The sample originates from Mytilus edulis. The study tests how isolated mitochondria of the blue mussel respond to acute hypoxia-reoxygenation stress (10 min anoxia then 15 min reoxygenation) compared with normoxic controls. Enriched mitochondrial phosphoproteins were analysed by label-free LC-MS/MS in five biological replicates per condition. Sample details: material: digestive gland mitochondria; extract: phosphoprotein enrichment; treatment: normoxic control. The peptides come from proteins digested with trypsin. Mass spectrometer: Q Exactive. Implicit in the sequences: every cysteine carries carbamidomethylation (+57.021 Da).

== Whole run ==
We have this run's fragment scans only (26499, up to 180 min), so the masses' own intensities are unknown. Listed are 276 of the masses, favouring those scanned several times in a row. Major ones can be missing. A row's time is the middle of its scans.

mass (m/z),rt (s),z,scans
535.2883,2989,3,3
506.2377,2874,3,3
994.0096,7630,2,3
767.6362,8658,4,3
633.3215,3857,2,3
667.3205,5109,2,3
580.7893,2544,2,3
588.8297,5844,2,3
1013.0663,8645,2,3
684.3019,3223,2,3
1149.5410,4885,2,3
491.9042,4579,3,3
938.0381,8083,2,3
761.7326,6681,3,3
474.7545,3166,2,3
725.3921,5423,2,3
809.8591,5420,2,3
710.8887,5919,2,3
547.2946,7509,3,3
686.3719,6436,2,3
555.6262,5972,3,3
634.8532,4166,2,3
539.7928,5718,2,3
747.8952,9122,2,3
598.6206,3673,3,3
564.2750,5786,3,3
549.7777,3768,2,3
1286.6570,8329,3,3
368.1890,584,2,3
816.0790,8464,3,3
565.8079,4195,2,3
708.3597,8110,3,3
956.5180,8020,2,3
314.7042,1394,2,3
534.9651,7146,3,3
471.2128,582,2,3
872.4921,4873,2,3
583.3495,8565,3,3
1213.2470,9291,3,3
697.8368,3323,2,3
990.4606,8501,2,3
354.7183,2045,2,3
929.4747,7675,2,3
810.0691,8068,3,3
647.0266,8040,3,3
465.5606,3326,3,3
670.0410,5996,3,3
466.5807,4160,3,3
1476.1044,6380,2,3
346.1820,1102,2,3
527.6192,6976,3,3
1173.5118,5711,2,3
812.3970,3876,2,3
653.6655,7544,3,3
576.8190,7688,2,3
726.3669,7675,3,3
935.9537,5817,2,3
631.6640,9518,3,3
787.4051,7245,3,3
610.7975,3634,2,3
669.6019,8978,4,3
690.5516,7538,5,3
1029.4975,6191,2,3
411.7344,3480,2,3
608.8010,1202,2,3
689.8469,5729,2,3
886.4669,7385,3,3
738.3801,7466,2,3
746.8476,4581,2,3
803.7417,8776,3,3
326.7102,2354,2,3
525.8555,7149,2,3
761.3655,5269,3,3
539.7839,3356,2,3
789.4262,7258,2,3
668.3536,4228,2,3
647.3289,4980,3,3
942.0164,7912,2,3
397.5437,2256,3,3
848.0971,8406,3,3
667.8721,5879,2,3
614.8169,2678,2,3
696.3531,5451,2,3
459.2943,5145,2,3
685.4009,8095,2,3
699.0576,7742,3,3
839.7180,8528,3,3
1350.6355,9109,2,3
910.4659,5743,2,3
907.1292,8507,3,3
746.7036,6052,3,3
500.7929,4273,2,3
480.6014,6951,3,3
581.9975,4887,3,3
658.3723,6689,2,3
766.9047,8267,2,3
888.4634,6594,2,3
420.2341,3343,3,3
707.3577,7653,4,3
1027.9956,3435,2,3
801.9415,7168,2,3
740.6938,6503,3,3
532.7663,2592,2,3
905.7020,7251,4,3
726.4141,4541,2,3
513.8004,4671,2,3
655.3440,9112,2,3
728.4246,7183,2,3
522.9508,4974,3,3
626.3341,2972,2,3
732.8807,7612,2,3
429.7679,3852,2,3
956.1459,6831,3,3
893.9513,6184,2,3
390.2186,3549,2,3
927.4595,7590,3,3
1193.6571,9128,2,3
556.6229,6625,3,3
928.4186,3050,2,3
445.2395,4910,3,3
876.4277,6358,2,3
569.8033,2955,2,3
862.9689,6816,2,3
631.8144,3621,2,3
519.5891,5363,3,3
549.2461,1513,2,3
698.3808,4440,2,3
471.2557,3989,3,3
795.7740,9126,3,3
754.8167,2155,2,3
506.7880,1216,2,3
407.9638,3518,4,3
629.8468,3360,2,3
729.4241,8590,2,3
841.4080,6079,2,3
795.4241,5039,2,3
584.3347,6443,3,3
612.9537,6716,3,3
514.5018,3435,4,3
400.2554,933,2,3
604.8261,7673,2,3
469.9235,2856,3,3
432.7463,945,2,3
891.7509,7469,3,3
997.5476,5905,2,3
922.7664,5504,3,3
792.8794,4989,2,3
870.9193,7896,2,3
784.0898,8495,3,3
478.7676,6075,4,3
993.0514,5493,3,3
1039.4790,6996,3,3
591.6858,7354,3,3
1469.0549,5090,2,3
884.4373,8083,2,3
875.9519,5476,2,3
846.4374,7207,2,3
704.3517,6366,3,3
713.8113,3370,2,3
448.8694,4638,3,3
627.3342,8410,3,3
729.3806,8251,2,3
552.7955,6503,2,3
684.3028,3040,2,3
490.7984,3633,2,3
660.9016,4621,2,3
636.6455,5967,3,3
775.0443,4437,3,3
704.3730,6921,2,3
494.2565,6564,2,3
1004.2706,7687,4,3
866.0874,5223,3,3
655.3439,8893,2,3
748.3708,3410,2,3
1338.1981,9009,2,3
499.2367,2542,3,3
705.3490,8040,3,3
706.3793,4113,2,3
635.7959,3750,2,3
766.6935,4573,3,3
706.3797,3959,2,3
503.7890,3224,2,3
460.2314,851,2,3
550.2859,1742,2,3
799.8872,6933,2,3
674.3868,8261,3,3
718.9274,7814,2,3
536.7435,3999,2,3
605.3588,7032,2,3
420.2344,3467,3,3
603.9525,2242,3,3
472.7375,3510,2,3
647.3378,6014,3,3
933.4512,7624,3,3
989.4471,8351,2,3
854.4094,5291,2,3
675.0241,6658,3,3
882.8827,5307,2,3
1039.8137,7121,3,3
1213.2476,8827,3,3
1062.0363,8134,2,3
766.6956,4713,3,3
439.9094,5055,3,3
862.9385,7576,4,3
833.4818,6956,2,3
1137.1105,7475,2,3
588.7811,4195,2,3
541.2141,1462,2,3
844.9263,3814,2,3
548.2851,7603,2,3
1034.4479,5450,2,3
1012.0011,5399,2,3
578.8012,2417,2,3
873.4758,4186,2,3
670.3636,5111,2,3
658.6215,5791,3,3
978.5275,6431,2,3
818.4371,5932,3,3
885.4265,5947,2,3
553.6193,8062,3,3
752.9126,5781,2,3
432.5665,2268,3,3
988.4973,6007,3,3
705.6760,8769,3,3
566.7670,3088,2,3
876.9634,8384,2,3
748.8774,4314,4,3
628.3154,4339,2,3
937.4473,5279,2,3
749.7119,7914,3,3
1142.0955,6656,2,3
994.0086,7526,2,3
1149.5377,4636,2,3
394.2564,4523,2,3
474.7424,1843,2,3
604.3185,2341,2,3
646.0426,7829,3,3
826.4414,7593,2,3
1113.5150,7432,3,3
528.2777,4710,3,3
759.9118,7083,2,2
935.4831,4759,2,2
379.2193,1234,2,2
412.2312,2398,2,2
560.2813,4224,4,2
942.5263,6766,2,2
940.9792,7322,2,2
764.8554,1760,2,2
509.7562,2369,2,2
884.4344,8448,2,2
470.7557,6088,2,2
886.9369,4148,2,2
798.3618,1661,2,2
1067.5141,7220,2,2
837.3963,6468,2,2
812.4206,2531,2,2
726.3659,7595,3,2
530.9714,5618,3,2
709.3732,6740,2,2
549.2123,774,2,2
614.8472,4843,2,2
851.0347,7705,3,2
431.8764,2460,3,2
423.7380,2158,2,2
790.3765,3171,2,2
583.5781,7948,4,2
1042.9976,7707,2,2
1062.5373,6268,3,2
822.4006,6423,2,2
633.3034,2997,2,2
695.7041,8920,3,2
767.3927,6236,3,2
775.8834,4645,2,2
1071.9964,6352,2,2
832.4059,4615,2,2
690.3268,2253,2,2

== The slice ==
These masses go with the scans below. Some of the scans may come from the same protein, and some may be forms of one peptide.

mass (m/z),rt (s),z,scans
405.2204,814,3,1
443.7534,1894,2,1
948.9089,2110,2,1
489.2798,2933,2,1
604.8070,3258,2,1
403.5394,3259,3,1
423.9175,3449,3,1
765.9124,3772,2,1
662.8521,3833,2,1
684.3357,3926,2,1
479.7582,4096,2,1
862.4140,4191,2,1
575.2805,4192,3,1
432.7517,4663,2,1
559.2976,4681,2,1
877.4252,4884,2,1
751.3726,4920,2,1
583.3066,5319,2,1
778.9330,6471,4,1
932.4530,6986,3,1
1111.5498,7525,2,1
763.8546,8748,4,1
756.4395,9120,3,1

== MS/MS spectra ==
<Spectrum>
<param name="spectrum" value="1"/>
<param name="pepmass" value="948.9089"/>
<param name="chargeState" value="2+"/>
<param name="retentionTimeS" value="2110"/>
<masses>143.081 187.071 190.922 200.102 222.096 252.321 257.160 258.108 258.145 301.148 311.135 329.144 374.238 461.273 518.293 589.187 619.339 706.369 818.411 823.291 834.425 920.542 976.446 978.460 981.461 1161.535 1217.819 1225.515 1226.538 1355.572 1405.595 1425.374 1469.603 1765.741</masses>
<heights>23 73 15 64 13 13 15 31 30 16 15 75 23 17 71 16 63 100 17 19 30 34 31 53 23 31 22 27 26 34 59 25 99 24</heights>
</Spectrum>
Peptide matches:
#1 AAGEVDEDEM(ox)QSTGSVQK [secure, 99%]
From: Coatomer subunit beta (MEDL_36362, A0A8S3SQH0)
Fragment ions: 706.37 y7; 1469.60 y13; 329.14 b4; 187.07 GE internal; 518.29 y5; 200.10 b3; 619.34 y6; 1405.60 y13-CH4SO; 1161.54 y11-CH4SO; 258.11 AGE internal; 258.15 y2-NH3; 834.43 y8; 374.24 y3; 981.46 y9; 143.08 b2; 461.27 y4; 301.15 a4; 311.14 b4-H2O; 257.16 y2-H2O

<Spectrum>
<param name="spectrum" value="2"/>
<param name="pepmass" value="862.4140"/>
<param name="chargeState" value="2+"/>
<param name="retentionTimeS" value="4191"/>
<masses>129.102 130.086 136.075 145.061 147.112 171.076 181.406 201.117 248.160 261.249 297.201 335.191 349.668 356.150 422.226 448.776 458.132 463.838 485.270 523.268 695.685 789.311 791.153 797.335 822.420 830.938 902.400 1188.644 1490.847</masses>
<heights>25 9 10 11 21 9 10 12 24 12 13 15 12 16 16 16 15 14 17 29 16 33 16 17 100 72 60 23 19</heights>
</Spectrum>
Peptide matches:
#1 GSQTYDHIWITSSTK [secure, 99%]
From: Uncharacterized protein (MEDL_10751, A0A8S3QKQ5)
Fragment ions: 822.42 y7; 902.40 b8; 789.31 b7; 523.27 y5; 129.10 y1-H2O; 248.16 y2; 147.11 y1; 422.23 y4; 356.15 b4-H2O; 335.19 y3; 145.06 b2; 136.08 imm Y; 130.09 y1-NH3

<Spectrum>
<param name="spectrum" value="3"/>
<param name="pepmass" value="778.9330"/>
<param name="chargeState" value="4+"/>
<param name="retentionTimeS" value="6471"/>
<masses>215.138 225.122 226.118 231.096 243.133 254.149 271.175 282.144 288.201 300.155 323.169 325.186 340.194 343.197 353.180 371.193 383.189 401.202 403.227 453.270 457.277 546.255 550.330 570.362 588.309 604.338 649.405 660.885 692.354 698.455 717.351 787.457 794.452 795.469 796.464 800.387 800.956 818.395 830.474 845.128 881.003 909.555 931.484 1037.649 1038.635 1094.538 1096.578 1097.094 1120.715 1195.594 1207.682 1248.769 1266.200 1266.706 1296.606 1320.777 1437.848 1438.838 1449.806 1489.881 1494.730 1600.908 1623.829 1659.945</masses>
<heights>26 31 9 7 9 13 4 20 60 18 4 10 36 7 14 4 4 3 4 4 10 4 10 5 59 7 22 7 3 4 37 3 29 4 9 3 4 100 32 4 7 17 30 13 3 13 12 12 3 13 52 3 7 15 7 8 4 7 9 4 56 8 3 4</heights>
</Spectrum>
Peptide matches:
#1 ELGAPIPNKPLVFLKPTTTYITEGQDIR picked at isotope +1 [secure, 98%]
From: oxaloacetate tautomerase (MEDL_638, A0A8S3PNM3)
Fragment ions: 818.40 y7; 288.20 y2; 588.31 y5; 1494.73 y13; 717.35 y6; 340.19 PNK internal; 225.12 b2-H2O; 931.48 y8; 215.14 a2; 649.41 PNKPLV internal; 282.14 b3-H2O; 300.16 b3; 1266.71 y22++ iso1; 353.18 b4-H2O; 1094.54 y9; 1195.59 y10; 457.28 PLVF internal; 325.19 IPN internal; 550.33 PIPNK internal; 243.13 b2; 226.12 GAP internal; 231.10 TE internal; 1266.20 y22++; 343.20 a4; 570.36 PLVFL internal; 403.23 y3; 371.19 b4; 698.46 PLVFLK internal; 271.18 y2-NH3; 1489.88 b14; 401.20 PTTT internal; 800.39 y7-H2O

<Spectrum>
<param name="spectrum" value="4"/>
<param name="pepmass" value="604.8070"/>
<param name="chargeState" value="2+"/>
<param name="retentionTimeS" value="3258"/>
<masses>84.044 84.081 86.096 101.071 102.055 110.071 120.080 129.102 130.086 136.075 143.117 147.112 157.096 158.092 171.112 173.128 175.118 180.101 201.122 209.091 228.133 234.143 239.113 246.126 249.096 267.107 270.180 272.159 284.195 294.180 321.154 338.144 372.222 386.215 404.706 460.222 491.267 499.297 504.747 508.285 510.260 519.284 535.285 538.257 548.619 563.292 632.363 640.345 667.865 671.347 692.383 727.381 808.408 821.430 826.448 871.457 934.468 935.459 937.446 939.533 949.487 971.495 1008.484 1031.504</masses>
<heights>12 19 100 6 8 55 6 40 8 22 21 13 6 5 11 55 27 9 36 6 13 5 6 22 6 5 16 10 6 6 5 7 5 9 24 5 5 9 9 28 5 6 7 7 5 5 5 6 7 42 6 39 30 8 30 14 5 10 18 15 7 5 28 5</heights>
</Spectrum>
Peptide matches:
#1 SLAEHYGIYR [secure, 99%]
From: Large ribosomal subunit protein mL38 (MEDL_59263, A0A8S3UYT4)
Fragment ions: 86.10 imm L/I; 173.13 a2; 110.07 imm H; 671.35 y5; 201.12 b2; 808.41 y6; 1008.48 y8; 508.29 y4; 175.12 y1; 404.71 y6++; 136.08 imm Y; 143.12 GI-CO internal; 937.45 y7; 84.04 imm E-H2O; 171.11 GI internal; 272.16 b3; 504.75 y8++; 102.06 imm E; 538.26 b5; 338.14 AEH internal; 249.10 EH-H2O internal; 239.11 EH-CO internal; 267.11 EH internal; 321.15 y2-NH3; 158.09 y1-NH3; 460.22 y7-H2O++

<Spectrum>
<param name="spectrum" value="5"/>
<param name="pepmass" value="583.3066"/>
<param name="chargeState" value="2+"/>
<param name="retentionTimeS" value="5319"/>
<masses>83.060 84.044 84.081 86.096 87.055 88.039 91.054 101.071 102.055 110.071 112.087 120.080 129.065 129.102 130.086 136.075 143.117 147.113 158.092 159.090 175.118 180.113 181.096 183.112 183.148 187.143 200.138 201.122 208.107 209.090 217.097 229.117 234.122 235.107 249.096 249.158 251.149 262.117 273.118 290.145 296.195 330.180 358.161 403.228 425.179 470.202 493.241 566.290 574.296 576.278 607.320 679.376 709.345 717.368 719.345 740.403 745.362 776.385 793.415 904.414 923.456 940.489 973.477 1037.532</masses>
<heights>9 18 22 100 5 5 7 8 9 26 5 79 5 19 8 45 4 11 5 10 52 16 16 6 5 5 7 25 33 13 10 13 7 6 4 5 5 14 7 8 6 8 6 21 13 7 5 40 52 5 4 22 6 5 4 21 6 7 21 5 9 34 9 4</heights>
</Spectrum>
Peptide matches:
#1 QPFNLYLDR [secure, 99%]
From: Large ribosomal subunit protein mL38 (MEDL_59263, A0A8S3UYT4)
Fragment ions: 86.10 imm L/I; 120.08 imm F; 175.12 y1; 574.30 parent-H2O++; 136.08 imm Y; 566.29 y4; 940.49 y7; 208.11 b2-H2O; 201.12 LD-CO internal; 679.38 y5; 403.23 y3; 793.42 y6; 84.04 imm Q-NH3; 262.12 FN internal; 209.09 b2-NH3; 229.12 LD internal; 923.46 y7-NH3; 973.48 b8-H2O; 290.15 y2; 101.07 a1; 470.20 b4-NH3; 273.12 y2-NH3; 776.39 y6-NH3; 234.12 FN-CO internal; 745.36 b6-H2O; 158.09 y1-NH3; 88.04 imm D; 112.09 imm R-NH3; 87.06 imm N; 1037.53 y8

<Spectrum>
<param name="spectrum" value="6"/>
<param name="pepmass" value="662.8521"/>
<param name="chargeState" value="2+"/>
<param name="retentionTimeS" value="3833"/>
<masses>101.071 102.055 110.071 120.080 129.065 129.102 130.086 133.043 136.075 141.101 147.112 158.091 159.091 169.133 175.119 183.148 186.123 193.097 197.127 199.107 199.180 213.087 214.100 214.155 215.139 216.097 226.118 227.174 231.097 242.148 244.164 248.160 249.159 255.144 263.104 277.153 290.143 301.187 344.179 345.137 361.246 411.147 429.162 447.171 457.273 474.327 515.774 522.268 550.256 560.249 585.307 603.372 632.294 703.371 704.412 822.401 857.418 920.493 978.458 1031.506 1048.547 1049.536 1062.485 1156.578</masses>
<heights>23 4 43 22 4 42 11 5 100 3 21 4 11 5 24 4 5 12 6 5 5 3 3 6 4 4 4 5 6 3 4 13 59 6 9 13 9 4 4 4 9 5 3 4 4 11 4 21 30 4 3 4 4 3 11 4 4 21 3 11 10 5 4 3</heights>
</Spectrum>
Peptide matches:
#1 YLQSETELITK [secure, 99%]
From: Eukaryotic translation initiation factor 3 subunit E,Eukaryotic translation initiation factor 3 subunit E-B,Eukaryotic translation initiation factor 3 subunit E-A (MEDL_37333, A0A8S3T0L3)
Fragment ions: 136.08 imm Y; 249.16 a2; 129.10 y1-H2O; 101.07 imm Q; 920.49 y8; 147.11 y1; 277.15 b2; 248.16 y2; 130.09 y1-NH3; 704.41 y6; 474.33 y4; 1031.51 y9-NH3; 1048.55 y9; 361.25 y3; 214.16 LQ-CO internal; 231.10 ET internal; 197.13 IT-H2O internal; 227.17 LI internal; 199.18 LI-CO internal; 344.18 TEL internal; 102.06 imm E; 603.37 y5; 345.14 QSE internal; 216.10 QS internal; 515.77 y9-H2O++; 215.14 IT internal; 447.17 SETE internal; 213.09 ET-H2O internal; 242.15 LQ internal

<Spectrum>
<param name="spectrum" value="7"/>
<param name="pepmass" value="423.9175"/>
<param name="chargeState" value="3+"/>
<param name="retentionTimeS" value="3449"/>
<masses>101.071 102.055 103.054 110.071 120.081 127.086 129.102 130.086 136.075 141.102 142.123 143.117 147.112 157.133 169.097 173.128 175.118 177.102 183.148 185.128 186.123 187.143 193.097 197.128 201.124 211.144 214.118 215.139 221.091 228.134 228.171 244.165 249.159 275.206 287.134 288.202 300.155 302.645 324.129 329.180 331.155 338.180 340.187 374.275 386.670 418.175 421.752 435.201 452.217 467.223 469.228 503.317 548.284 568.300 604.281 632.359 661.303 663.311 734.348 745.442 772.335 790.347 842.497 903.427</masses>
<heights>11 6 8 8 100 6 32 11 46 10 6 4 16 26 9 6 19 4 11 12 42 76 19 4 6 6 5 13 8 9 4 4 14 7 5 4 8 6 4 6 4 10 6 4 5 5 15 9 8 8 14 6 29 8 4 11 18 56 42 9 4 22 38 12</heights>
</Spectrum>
Peptide matches:
#1 TLNVPLEEVKK [secure, 99%]
From: Large ribosomal subunit protein mL38 (MEDL_59263, A0A8S3UYT4)
Fragment ions: 187.14 a2; 842.50 y7; 129.10 y1-H2O; 147.11 y1; 421.75 y7++; 469.23 PLEE internal; 215.14 b2; 632.36 y5; 130.09 y1-NH3; 745.44 y6; 568.30 PLEEV internal; 275.21 y2; 329.18 b3; 340.19 PLE internal; 503.32 y4; 102.06 imm E; 197.13 b2-H2O; 374.28 y3
Another precursor seems to contribute: FGYLEGHEYR/3 at m/z 424.20, with 175.12 y1; 338.18 y2; 467.22 y3; 604.28 y4; 661.30 y5; 790.35 y6; 903.43 y7

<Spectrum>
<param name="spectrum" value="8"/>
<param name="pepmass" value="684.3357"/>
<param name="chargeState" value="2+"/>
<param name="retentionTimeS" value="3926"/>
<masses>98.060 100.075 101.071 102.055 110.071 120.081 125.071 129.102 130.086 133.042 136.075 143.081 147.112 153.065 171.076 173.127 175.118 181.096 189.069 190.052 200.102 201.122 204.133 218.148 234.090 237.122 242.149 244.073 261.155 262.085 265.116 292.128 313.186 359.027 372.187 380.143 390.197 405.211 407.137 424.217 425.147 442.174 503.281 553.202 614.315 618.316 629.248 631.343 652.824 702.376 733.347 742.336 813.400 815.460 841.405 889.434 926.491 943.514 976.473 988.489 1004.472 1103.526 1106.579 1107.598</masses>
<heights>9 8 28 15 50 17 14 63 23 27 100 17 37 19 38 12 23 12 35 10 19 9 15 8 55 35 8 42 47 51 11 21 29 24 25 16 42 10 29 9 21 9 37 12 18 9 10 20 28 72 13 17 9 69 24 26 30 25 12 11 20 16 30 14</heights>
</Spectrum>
Peptide matches:
#1 CTYQLAQIEGGK [secure, 99%]
From: RMDN3 (MEDL_47983, A0A8S3TVW5)
Fragment ions: 136.08 imm Y; 702.38 y7; 815.46 y8; 129.10 y1-H2O; 234.09 a2; 262.09 b2; 261.16 y3; 390.20 y4; 244.07 b2-H2O; 147.11 y1; 503.28 y5; 237.12 TY-CO internal; 926.49 y9-NH3; 1106.58 y10; 313.19 QLA internal; 407.14 b3-H2O; 101.07 imm Q; 133.04 a1; 372.19 y4-H2O; 943.51 y9; 130.09 y1-NH3; 292.13 YQ internal; 425.15 b3; 631.34 y6; 200.10 AQ internal; 614.32 y6-NH3; 102.06 imm E; 204.13 y2; 553.20 b4; 265.12 TY internal; 405.21 YQL internal; 242.15 QL internal

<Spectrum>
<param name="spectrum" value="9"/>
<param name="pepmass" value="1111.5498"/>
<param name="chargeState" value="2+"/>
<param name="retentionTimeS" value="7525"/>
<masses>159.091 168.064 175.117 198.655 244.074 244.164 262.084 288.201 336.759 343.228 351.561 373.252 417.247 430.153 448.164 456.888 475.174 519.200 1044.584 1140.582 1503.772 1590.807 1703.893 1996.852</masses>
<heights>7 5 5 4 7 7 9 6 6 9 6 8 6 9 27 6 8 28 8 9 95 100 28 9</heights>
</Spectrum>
Peptide matches:
#1 CTWAISPEQTSGNIIFEIR [probable, 90%]
From: CUB domain-containing protein (MEDL_17712, A0A8S3R355)
Fragment ions: 1590.81 y14; 1503.77 y13; 519.20 b4; 1703.89 y15; 448.16 b3; 430.15 b3-H2O; 262.08 b2; 244.07 b2-H2O; 159.09 imm W; 288.20 y2; 417.25 y3; 175.12 y1

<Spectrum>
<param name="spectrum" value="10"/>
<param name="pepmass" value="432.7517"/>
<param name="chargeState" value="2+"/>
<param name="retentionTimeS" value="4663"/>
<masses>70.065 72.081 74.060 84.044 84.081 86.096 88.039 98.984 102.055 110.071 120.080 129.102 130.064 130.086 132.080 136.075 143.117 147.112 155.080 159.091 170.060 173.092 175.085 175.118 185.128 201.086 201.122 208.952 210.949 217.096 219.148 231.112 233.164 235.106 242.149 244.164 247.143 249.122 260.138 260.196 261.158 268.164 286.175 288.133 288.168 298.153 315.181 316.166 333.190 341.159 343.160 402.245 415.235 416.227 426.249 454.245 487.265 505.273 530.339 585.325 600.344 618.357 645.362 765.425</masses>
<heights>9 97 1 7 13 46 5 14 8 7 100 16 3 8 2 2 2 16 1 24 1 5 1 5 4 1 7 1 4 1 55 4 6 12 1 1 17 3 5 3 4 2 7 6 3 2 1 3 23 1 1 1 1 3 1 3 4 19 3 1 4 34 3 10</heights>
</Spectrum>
Peptide matches:
#1 VFLATWK [probable, 85%]
From: AP complex subunit beta (MEDL_9246, A0A8S3QFL2)
Fragment ions: 120.08 imm F; 72.08 imm V; 219.15 a2; 86.10 imm L/I; 618.36 y5; 159.09 imm W; 333.19 y2; 505.27 y4; 247.14 b2; 129.10 y1-H2O; 147.11 y1; 84.08 imm K-NH3; 765.43 y6; 130.09 y1-NH3; 286.18 LAT internal; 233.16 FL-CO internal; 288.13 TW internal; 173.09 AT internal; 260.14 TW-CO internal; 600.34 y5-H2O; 185.13 LA internal; 261.16 FL internal; 487.27 y4-H2O; 316.17 y2-NH3; 416.23 y3-H2O; 268.16 LAT-H2O internal; 315.18 y2-H2O; 155.08 AT-H2O internal; 74.06 imm T

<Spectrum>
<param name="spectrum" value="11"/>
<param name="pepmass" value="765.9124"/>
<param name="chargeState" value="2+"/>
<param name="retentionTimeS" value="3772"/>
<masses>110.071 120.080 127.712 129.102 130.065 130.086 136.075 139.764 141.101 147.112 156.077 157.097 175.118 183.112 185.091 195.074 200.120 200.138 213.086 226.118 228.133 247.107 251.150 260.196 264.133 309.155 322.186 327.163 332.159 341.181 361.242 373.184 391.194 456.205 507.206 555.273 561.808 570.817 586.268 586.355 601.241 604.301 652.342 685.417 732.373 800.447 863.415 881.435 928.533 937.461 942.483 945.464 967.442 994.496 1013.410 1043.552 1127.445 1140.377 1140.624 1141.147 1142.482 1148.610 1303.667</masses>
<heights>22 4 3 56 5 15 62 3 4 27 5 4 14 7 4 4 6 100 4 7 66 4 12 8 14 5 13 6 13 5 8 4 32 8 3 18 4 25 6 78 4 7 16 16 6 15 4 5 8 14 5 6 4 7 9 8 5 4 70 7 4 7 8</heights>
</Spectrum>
Peptide matches:
#1 NLYPDKDVPQTLK [secure, 99%]
From: Eukaryotic translation initiation factor 3 subunit E,Eukaryotic translation initiation factor 3 subunit E-B,Eukaryotic translation initiation factor 3 subunit E-A (MEDL_37333, A0A8S3T0L3)
Fragment ions: 200.14 a2; 586.36 y5; 1140.62 y10; 228.13 b2; 136.08 imm Y; 129.10 y1-H2O; 391.19 b3; 147.11 y1; 570.82 y10++; 555.27 PDKDV internal; 652.34 y11++; 685.42 y6; 130.09 y1-NH3; 800.45 y7; 456.21 PDKD internal; 928.53 y8; 361.24 y3; 1303.67 y11; 260.20 y2; 1043.55 y9; 226.12 PQ internal; 327.16 PQT internal; 945.46 b8; 309.16 PQT-H2O internal; 341.18 PDK internal; 185.09 PD-CO internal; 213.09 PD internal; 373.18 b3-H2O; 561.81 y10-H2O++

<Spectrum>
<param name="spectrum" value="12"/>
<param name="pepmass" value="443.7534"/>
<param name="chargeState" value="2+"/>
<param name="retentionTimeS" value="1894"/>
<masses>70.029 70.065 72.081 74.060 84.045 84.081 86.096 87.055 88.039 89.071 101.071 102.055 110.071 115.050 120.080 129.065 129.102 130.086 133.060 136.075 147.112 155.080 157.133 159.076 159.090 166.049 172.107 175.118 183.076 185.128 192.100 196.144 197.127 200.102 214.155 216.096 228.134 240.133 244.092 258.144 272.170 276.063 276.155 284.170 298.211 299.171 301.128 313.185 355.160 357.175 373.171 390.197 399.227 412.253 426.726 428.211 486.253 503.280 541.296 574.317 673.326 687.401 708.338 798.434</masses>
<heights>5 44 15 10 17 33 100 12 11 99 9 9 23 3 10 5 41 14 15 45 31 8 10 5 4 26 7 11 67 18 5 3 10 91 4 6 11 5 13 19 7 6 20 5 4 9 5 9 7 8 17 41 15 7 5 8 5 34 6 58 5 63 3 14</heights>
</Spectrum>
Peptide matches:
#1 AQLALNEK [secure, 99%]
From: Eukaryotic translation initiation factor 3 subunit F (MEDL_10729, A0A8S3QMD8)
Fragment ions: 86.10 imm L/I; 200.10 b2; 183.08 b2-NH3; 687.40 y6; 574.32 y5; 129.10 y1-H2O; 390.20 y3; 503.28 y4; 84.08 imm K-NH3; 147.11 y1; 276.16 y2; 258.14 y2-H2O; 185.13 LA internal; 84.05 imm E-H2O; 373.17 y3-NH3; 399.23 y7-H2O++; 130.09 y1-NH3; 798.43 y7-NH3; 244.09 NE internal; 87.06 imm N; 228.13 LN internal; 157.13 LA-CO internal; 299.17 ALN internal; 101.07 imm Q; 313.19 b3; 102.06 imm E; 428.21 ALNE internal; 357.18 LNE internal; 412.25 LALN internal; 172.11 a2; 216.10 NE-CO internal; 486.25 y4-NH3; 298.21 LAL internal

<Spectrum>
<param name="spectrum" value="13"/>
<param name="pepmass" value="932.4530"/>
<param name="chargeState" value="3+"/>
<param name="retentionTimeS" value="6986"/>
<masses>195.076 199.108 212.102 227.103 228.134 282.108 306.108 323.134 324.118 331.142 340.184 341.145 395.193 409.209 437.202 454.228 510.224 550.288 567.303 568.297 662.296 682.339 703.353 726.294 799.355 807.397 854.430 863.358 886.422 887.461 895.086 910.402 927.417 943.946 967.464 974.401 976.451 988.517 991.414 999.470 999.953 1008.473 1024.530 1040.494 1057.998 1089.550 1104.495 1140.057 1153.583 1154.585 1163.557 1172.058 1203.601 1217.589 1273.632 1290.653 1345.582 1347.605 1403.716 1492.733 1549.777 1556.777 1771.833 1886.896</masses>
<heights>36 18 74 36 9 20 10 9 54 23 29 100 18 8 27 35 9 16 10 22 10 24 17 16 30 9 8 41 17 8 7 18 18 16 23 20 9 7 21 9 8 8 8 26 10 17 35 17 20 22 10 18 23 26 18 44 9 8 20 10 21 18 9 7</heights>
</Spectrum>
Peptide matches:
#1 NPEILDVQDGTGPELLLQHTDDTM(ox)K [secure, 99%]
From: ASZ1 (MEDL_65302, A0A8S3VJH8)
Fragment ions: 341.15 b3; 212.10 b2; 324.12 b3-NH3; 863.36 y7; 195.08 b2-NH3; 227.10 PE internal; 1104.50 y9; 454.23 b4; 799.36 y7-CH4SO; 340.18 PEI internal; 437.20 b4-NH3; 1217.59 y10; 1040.49 y9-CH4SO; 682.34 b6; 568.30 PEILD internal; 1154.59 y10-CH4SO iso1; 991.41 y8; 1549.78 y14-CH4SO; 974.40 y8-NH3; 1153.58 y10-CH4SO; 927.42 y8-CH4SO; 1556.78 y13; 199.11 PE-CO internal; 395.19 y3; 886.42 y16++; 550.29 b5-NH3; 943.95 y17++; 726.29 y6; 567.30 b5; 662.30 y6-CH4SO; 1771.83 y16; 323.13 b3-H2O; 807.40 y14++; 999.47 y18-NH3++; 510.22 y4; 228.13 VQ internal; 854.43 y16-CH4SO++; 1886.90 y17

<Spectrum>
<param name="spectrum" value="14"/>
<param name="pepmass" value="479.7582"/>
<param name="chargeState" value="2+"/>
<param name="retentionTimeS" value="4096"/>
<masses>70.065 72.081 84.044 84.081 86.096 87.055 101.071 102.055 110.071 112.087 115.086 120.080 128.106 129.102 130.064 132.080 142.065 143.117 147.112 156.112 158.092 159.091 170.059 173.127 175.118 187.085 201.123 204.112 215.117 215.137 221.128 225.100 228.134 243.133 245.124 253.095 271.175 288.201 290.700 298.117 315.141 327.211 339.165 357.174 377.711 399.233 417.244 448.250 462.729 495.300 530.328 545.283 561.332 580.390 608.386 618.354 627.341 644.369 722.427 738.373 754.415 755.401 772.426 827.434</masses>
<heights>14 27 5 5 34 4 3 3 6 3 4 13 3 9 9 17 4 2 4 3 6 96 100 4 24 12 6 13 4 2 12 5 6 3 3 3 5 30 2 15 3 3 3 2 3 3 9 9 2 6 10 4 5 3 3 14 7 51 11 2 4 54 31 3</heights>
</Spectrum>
Peptide matches:
#1 WQNLELR [secure, 99%]
From: CUB domain-containing protein (MEDL_17712, A0A8S3R355)
Fragment ions: 159.09 imm W; 755.40 y6-NH3; 644.37 y5; 86.10 imm L/I; 772.43 y6; 288.20 y2; 175.12 y1; 298.12 b2-NH3; 530.33 y4; 417.24 y3; 627.34 y5-NH3; 228.13 NL internal; 158.09 y1-NH3; 84.04 imm E-H2O; 271.18 y2-NH3; 754.42 y6-H2O; 87.06 imm N; 377.71 y6-H2O++; 243.13 LE internal; 102.06 imm E; 339.17 NLE-H2O internal; 112.09 imm R-NH3; 101.07 imm Q; 399.23 y3-H2O; 315.14 b2; 215.14 LE-CO internal; 357.17 NLE internal

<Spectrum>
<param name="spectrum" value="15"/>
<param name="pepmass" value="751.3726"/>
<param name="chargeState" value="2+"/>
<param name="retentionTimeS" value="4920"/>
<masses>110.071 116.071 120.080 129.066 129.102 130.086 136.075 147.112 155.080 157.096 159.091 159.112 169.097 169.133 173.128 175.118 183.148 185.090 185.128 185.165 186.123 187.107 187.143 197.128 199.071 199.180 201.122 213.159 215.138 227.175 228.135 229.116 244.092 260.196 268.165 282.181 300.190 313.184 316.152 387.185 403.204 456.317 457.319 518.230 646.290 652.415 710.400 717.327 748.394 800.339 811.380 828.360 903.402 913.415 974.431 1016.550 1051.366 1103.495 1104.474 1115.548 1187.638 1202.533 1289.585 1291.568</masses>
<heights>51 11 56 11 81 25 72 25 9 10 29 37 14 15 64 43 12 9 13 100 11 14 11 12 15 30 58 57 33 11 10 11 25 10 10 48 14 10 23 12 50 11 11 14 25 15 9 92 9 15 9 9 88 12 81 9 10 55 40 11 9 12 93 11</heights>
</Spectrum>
Peptide matches:
#1 IVSVEAWAQDNGGR [secure, 99%]
From: CUB domain-containing protein (MEDL_17712, A0A8S3R355)
Fragment ions: 185.17 a2; 1289.59 y12; 717.33 y7; 903.40 y8; 974.43 y9; 201.12 VE-CO internal; 213.16 b2; 1103.50 y10; 403.20 y4; 282.18 b3-H2O; 175.12 y1; 159.11 VS-CO internal; 159.09 imm W; 244.09 QD internal; 646.29 y6; 316.15 SVE internal; 169.10 VS-H2O internal; 187.11 VS internal; 300.19 b3; 518.23 y5; 1202.53 y11; 387.19 SVEA internal; 229.12 VE internal

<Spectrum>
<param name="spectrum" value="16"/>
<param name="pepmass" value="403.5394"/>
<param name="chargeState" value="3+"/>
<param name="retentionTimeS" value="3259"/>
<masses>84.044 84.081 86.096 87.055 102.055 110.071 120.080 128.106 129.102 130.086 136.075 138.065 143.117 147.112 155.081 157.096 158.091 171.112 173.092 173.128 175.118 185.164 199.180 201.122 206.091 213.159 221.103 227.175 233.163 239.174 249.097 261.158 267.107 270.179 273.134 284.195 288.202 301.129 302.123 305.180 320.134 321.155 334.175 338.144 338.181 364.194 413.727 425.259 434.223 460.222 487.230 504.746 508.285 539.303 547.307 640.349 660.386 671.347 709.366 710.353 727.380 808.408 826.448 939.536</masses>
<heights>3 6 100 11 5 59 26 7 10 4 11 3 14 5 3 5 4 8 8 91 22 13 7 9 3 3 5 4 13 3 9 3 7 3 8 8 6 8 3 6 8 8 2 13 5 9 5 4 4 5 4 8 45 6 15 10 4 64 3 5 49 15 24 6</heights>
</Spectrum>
Same neutral mass as scan 4, at another charge and at about the same time. The peaks in common include that scan's b2, y1, y4, y5, y6 and y8++.
Peptide matches:
#1 SLAEHYGIYR [secure, 99%]
From: Large ribosomal subunit protein mL38 (MEDL_59263, A0A8S3UYT4)
Fragment ions: 86.10 imm L/I; 173.13 a2; 671.35 y5; 110.07 imm H; 508.29 y4; 175.12 y1; 808.41 y6; 143.12 GI-CO internal; 338.14 AEH internal; 136.08 imm Y; 201.12 b2; 249.10 EH-H2O internal; 320.13 AEH-H2O internal; 273.13 HY-CO internal; 504.75 y8++; 321.16 y2-NH3; 171.11 GI internal; 301.13 HY internal; 267.11 EH internal; 338.18 y2; 102.06 imm E; 460.22 y7-H2O++; 158.09 y1-NH3; 84.04 imm E-H2O; 334.18 YGI internal

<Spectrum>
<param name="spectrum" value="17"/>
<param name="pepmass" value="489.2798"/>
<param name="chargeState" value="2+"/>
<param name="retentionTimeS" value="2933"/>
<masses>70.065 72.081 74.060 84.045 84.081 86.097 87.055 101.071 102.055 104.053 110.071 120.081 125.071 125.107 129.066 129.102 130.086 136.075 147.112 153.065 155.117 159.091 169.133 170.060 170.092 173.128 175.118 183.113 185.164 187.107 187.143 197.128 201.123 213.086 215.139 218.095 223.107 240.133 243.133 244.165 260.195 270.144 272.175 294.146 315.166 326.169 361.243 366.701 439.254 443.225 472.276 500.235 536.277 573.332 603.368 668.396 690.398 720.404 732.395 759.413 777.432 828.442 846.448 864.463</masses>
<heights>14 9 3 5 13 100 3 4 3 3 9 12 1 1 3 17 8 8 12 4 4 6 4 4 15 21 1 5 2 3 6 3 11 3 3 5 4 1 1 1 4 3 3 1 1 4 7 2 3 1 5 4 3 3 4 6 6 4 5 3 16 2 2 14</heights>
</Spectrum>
Peptide matches:
#1 LSSSIETLK [secure, 98%]
From: RMDN3 (MEDL_47983, A0A8S3TVW5)
Fragment ions: 86.10 imm L/I; 173.13 a2; 129.10 y1-H2O; 777.43 y7; 864.46 y8; 84.08 imm K-NH3; 147.11 y1; 201.12 b2; 130.09 y1-NH3; 361.24 y3; 187.14 TL-CO internal; 690.40 y6; 84.05 imm E-H2O; 472.28 y4-H2O; 183.11 b2-H2O; 260.20 y2; 603.37 y5; 215.14 TL internal; 74.06 imm T; 102.06 imm E; 270.14 b3-H2O; 197.13 TL-H2O internal; 846.45 y8-H2O; 243.13 IE internal

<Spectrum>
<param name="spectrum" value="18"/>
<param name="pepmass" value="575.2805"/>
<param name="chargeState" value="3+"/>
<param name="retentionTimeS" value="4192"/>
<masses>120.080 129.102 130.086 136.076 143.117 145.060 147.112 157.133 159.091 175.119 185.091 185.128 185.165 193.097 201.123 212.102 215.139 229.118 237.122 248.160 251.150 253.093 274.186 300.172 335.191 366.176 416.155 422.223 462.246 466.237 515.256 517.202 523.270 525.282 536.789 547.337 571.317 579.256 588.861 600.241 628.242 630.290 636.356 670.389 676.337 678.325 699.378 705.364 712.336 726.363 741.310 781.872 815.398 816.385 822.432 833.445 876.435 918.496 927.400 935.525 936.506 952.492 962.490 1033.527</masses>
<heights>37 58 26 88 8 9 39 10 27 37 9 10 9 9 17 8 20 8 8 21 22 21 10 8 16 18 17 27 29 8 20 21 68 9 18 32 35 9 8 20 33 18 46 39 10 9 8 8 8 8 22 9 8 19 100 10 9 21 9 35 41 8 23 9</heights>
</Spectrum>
Same neutral mass as scan 2, at another charge and at about the same time. Shared peaks include scan 2's b2, y1, y2, y3, y4, y5 and y7.
Peptide matches:
#1 GSQTYDHIWITSSTK [secure, 99%]
From: Uncharacterized protein (MEDL_10751, A0A8S3QKQ5)
Fragment ions: 822.43 y7; 136.08 imm Y; 523.27 y5; 129.10 y1-H2O; 636.36 y6; 147.11 y1; 935.53 y8; 422.22 y4; 159.09 imm W; 130.09 y1-NH3; 251.15 HI internal; 918.50 y8-NH3; 517.20 TYDH internal; 248.16 y2; 253.09 DH internal; 215.14 IT internal; 366.18 DHI internal; 536.79 y9++; 416.16 YDH internal; 335.19 y3; 145.06 b2; 781.87 y13-NH3++; 300.17 IW internal; 726.36 y12++
Another precursor seems to contribute: RLGLTEYEAIQEM(ox)R/3 at m/z 575.63, with 175.12 y1; 579.26 y4; 670.39 b6; 833.45 b7; 962.49 b8; 1033.53 b9

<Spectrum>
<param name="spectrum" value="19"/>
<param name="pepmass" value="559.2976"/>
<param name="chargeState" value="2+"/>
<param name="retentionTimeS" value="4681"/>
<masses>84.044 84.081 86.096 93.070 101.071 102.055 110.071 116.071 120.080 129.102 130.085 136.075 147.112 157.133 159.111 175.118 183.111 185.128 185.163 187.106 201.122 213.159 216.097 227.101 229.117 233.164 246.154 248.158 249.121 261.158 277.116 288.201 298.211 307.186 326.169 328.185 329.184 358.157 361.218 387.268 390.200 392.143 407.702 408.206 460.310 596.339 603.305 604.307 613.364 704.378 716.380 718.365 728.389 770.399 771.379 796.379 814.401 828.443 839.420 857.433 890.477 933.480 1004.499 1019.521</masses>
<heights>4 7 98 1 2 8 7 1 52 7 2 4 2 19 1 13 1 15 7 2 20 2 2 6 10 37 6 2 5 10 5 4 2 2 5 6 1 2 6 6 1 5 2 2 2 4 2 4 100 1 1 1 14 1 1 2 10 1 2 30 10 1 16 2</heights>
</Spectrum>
Peptide matches:
#1 IFEDPEVIR [secure, 99%]
From: Eukaryotic translation initiation factor 3 subunit E,Eukaryotic translation initiation factor 3 subunit E-B,Eukaryotic translation initiation factor 3 subunit E-A (MEDL_37333, A0A8S3T0L3)
Fragment ions: 613.36 y5; 86.10 imm L/I; 120.08 imm F; 233.16 a2; 857.43 y7; 201.12 EV-CO internal; 1004.50 y8; 728.39 y6; 175.12 y1; 261.16 b2; 229.12 EV internal; 102.06 imm E; 185.16 VI-CO internal; 387.27 y3; 227.10 PE internal; 326.17 PEV internal; 249.12 FE-CO internal; 277.12 FE internal; 392.14 FED internal; 596.34 y5-NH3; 288.20 y2; 84.04 imm E-H2O; 307.19 y5++; 839.42 y7-H2O; 213.16 VI internal; 390.20 b3

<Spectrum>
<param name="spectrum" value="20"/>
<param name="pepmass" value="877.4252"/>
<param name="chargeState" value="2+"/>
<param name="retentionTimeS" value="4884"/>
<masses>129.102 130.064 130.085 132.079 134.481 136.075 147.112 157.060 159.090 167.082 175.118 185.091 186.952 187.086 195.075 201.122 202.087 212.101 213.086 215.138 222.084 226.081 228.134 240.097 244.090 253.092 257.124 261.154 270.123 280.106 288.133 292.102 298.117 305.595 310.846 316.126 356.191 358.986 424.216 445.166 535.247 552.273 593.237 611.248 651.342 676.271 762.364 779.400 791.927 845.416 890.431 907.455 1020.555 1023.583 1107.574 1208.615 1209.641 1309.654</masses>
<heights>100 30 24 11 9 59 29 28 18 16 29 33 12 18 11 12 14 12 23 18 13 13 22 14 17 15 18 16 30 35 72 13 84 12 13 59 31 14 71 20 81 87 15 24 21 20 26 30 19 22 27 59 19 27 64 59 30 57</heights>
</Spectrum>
Peptide matches:
#1 EWETTSLQQVQYNK [secure, 99%]
From: ASZ1 (MEDL_65302, A0A8S3VJH8)
Fragment ions: 129.10 y1-H2O; 552.27 y4; 298.12 b2-H2O; 535.25 y4-NH3; 288.13 a2; 424.22 y3; 1107.57 y9; 136.08 imm Y; 316.13 b2; 907.46 y7; 1208.62 y10; 1309.65 y11; 356.19 QQV internal; 779.40 y6; 147.11 y1; 890.43 y7-NH3; 762.36 y6-NH3; 130.09 y1-NH3; 228.13 QV internal; 651.34 y5; 445.17 b3; 159.09 imm W; 257.12 QQ internal; 261.15 y2; 201.12 SL internal

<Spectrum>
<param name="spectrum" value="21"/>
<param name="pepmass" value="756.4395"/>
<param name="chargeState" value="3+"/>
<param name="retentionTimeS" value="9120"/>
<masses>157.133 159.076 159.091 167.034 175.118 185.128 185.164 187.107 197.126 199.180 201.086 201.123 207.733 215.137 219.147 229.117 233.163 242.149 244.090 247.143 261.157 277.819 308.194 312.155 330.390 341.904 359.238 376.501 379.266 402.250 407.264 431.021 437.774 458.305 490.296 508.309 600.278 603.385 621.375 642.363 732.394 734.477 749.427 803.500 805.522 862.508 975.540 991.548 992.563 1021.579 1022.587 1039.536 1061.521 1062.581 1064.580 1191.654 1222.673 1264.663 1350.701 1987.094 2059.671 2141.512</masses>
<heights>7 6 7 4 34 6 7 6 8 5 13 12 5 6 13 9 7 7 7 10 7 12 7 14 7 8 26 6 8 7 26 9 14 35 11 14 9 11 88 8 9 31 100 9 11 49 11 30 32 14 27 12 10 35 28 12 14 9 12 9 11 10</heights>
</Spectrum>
Peptide matches:
#1 LAPPLVTLLSAEAEIQYVALR [secure, 99%]
From: AP complex subunit beta (MEDL_9246, A0A8S3QFL2)
Fragment ions: 749.43 y6; 621.38 y5; 862.51 y7; 1062.58 y9; 458.31 y4; 175.12 y1; 991.55 y8; 359.24 y3; 407.26 PPLV internal; 508.31 PPLVT internal; 201.09 AE internal; 1191.65 y10; 201.12 VT internal; 805.52 b8; 732.39 y6-NH3; 197.13 TL-H2O internal; 308.19 PPL internal; 242.15 IQ internal; 157.13 a2; 185.13 b2; 215.14 TL internal; 159.08 SA internal

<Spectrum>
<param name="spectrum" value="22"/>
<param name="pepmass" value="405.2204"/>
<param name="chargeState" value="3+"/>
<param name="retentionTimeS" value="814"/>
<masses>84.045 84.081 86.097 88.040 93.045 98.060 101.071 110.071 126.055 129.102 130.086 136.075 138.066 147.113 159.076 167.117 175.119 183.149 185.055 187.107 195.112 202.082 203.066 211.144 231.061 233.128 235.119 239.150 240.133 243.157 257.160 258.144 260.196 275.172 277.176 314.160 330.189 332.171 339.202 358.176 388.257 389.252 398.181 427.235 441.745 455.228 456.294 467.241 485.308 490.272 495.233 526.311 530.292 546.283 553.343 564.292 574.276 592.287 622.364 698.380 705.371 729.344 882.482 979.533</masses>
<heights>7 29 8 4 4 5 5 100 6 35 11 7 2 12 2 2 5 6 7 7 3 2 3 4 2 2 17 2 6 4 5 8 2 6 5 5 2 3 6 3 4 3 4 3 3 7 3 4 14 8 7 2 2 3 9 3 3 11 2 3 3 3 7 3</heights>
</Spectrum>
Peptide matches:
#1 HPPPYHPLQK [secure, 99%]
From: Large ribosomal subunit protein mL38 (MEDL_59263, A0A8S3UYT4)
Fragment ions: 110.07 imm H; 129.10 y1-H2O; 84.08 imm K-NH3; 235.12 b2; 485.31 y4; 147.11 y1; 592.29 b5; 130.09 y1-NH3; 490.27 y8++; 86.10 imm L/I; 258.14 y2-NH3; 455.23 PPPY internal; 882.48 y7; 84.05 imm Q-NH3; 136.08 imm Y; 495.23 PPYH internal; 339.20 PLQ internal; 183.15 PL-CO internal; 275.17 y2; 314.16 b3-H2O; 257.16 y2-H2O; 101.07 imm Q; 211.14 PL internal; 243.16 y4++; 388.26 y3; 398.18 PYH internal; 195.11 PP internal; 358.18 PPY internal; 332.17 b3; 979.53 y8; 574.28 b5-H2O; 564.29 a5; 729.34 b6; 441.75 y7++; 705.37 PPYHPL internal; 622.36 y5; 167.12 PP-CO internal

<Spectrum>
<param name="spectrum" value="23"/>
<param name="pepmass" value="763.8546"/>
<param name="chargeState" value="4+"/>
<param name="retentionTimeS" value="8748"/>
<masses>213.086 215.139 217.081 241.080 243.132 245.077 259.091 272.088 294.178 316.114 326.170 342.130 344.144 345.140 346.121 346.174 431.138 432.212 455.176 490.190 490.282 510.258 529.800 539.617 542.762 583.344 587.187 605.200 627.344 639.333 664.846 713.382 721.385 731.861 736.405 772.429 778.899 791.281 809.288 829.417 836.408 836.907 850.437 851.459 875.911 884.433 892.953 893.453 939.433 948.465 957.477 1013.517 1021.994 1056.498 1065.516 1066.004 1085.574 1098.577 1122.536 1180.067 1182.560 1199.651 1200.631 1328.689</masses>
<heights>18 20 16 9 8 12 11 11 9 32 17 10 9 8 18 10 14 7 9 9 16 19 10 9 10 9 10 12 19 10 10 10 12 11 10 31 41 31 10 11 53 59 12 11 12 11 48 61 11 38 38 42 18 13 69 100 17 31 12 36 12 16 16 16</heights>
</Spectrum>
Peptide matches: not identified

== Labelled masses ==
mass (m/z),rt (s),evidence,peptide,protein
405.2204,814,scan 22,HPPPYHPLQK,Large ribosomal subunit protein mL38 (A0A8S3UYT4)
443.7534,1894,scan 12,AQLALNEK,Eukaryotic translation initiation factor 3 subunit F (A0A8S3QMD8)
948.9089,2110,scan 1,AAGEVDEDEM(ox)QSTGSVQK,Coatomer subunit beta (A0A8S3SQH0)
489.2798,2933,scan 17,LSSSIETLK,RMDN3 (A0A8S3TVW5)
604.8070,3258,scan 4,SLAEHYGIYR,Large ribosomal subunit protein mL38 (A0A8S3UYT4)
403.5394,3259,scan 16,SLAEHYGIYR,Large ribosomal subunit protein mL38 (A0A8S3UYT4)
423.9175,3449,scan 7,TLNVPLEEVKK,Large ribosomal subunit protein mL38 (A0A8S3UYT4)
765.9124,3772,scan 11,NLYPDKDVPQTLK,"Eukaryotic translation initiation factor 3 subunit E,Eukaryotic translation initiation factor 3 subunit E-B,Eukaryotic translation initiation factor 3 subunit E-A (A0A8S3T0L3)"
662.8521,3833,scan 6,YLQSETELITK,"Eukaryotic translation initiation factor 3 subunit E,Eukaryotic translation initiation factor 3 subunit E-B,Eukaryotic translation initiation factor 3 subunit E-A (A0A8S3T0L3)"
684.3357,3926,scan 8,CTYQLAQIEGGK,RMDN3 (A0A8S3TVW5)
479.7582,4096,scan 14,WQNLELR,CUB domain-containing protein (A0A8S3R355)
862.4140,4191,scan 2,GSQTYDHIWITSSTK,Uncharacterized protein (A0A8S3QKQ5)
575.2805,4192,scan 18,GSQTYDHIWITSSTK,Uncharacterized protein (A0A8S3QKQ5)
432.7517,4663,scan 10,VFLATWK,AP complex subunit beta (A0A8S3QFL2)
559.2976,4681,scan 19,IFEDPEVIR,"Eukaryotic translation initiation factor 3 subunit E,Eukaryotic translation initiation factor 3 subunit E-B,Eukaryotic translation initiation factor 3 subunit E-A (A0A8S3T0L3)"
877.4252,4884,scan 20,EWETTSLQQVQYNK,ASZ1 (A0A8S3VJH8)
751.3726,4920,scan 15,IVSVEAWAQDNGGR,CUB domain-containing protein (A0A8S3R355)
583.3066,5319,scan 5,QPFNLYLDR,Large ribosomal subunit protein mL38 (A0A8S3UYT4)
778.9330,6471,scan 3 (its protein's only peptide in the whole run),ELGAPIPNKPLVFLKPTTTYITEGQDIR picked at isotope +1,oxaloacetate tautomerase (A0A8S3PNM3) (rests on one peptide)
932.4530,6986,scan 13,NPEILDVQDGTGPELLLQHTDDTM(ox)K,ASZ1 (A0A8S3VJH8)
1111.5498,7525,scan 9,CTWAISPEQTSGNIIFEIR,CUB domain-containing protein (A0A8S3R355)
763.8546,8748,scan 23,unknown,-
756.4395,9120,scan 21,LAPPLVTLLSAEAEIQYVALR,AP complex subunit beta (A0A8S3QFL2)

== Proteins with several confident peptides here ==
- Scans 4, 5, 7, 16 and 22: 4 peptides of Large ribosomal subunit protein mL38 (MEDL_59263, A0A8S3UYT4). These scans cover residues 95-105, 118-127, 314-323 and 329-337 of its 408 residues.
- Scans 6, 11 and 19: 3 peptides of Eukaryotic translation initiation factor 3 subunit E,Eukaryotic translation initiation factor 3 subunit E-B,Eukaryotic translation initiation factor 3 subunit E-A (MEDL_37333, A0A8S3T0L3). These scans cover residues 51-63 and 75-94 of its 540 residues.
- Scans 8 and 17: 2 peptides of RMDN3 (MEDL_47983, A0A8S3TVW5). These scans cover residues 32-40 and 155-166 of its 346 residues.
- Scans 9, 14 and 15: 3 peptides of CUB domain-containing protein (MEDL_17712, A0A8S3R355). These scans cover residues 171-184, 623-641 and 889-895 of its 1043 residues.
- Scans 10 and 21: 2 peptides of AP complex subunit beta (MEDL_9246, A0A8S3QFL2). These scans cover residues 285-305 and 840-846 of its 941 residues.
- Scans 13 and 20: 2 peptides of ASZ1 (MEDL_65302, A0A8S3VJH8). These scans cover residues 385-398 and 433-457 of its 535 residues.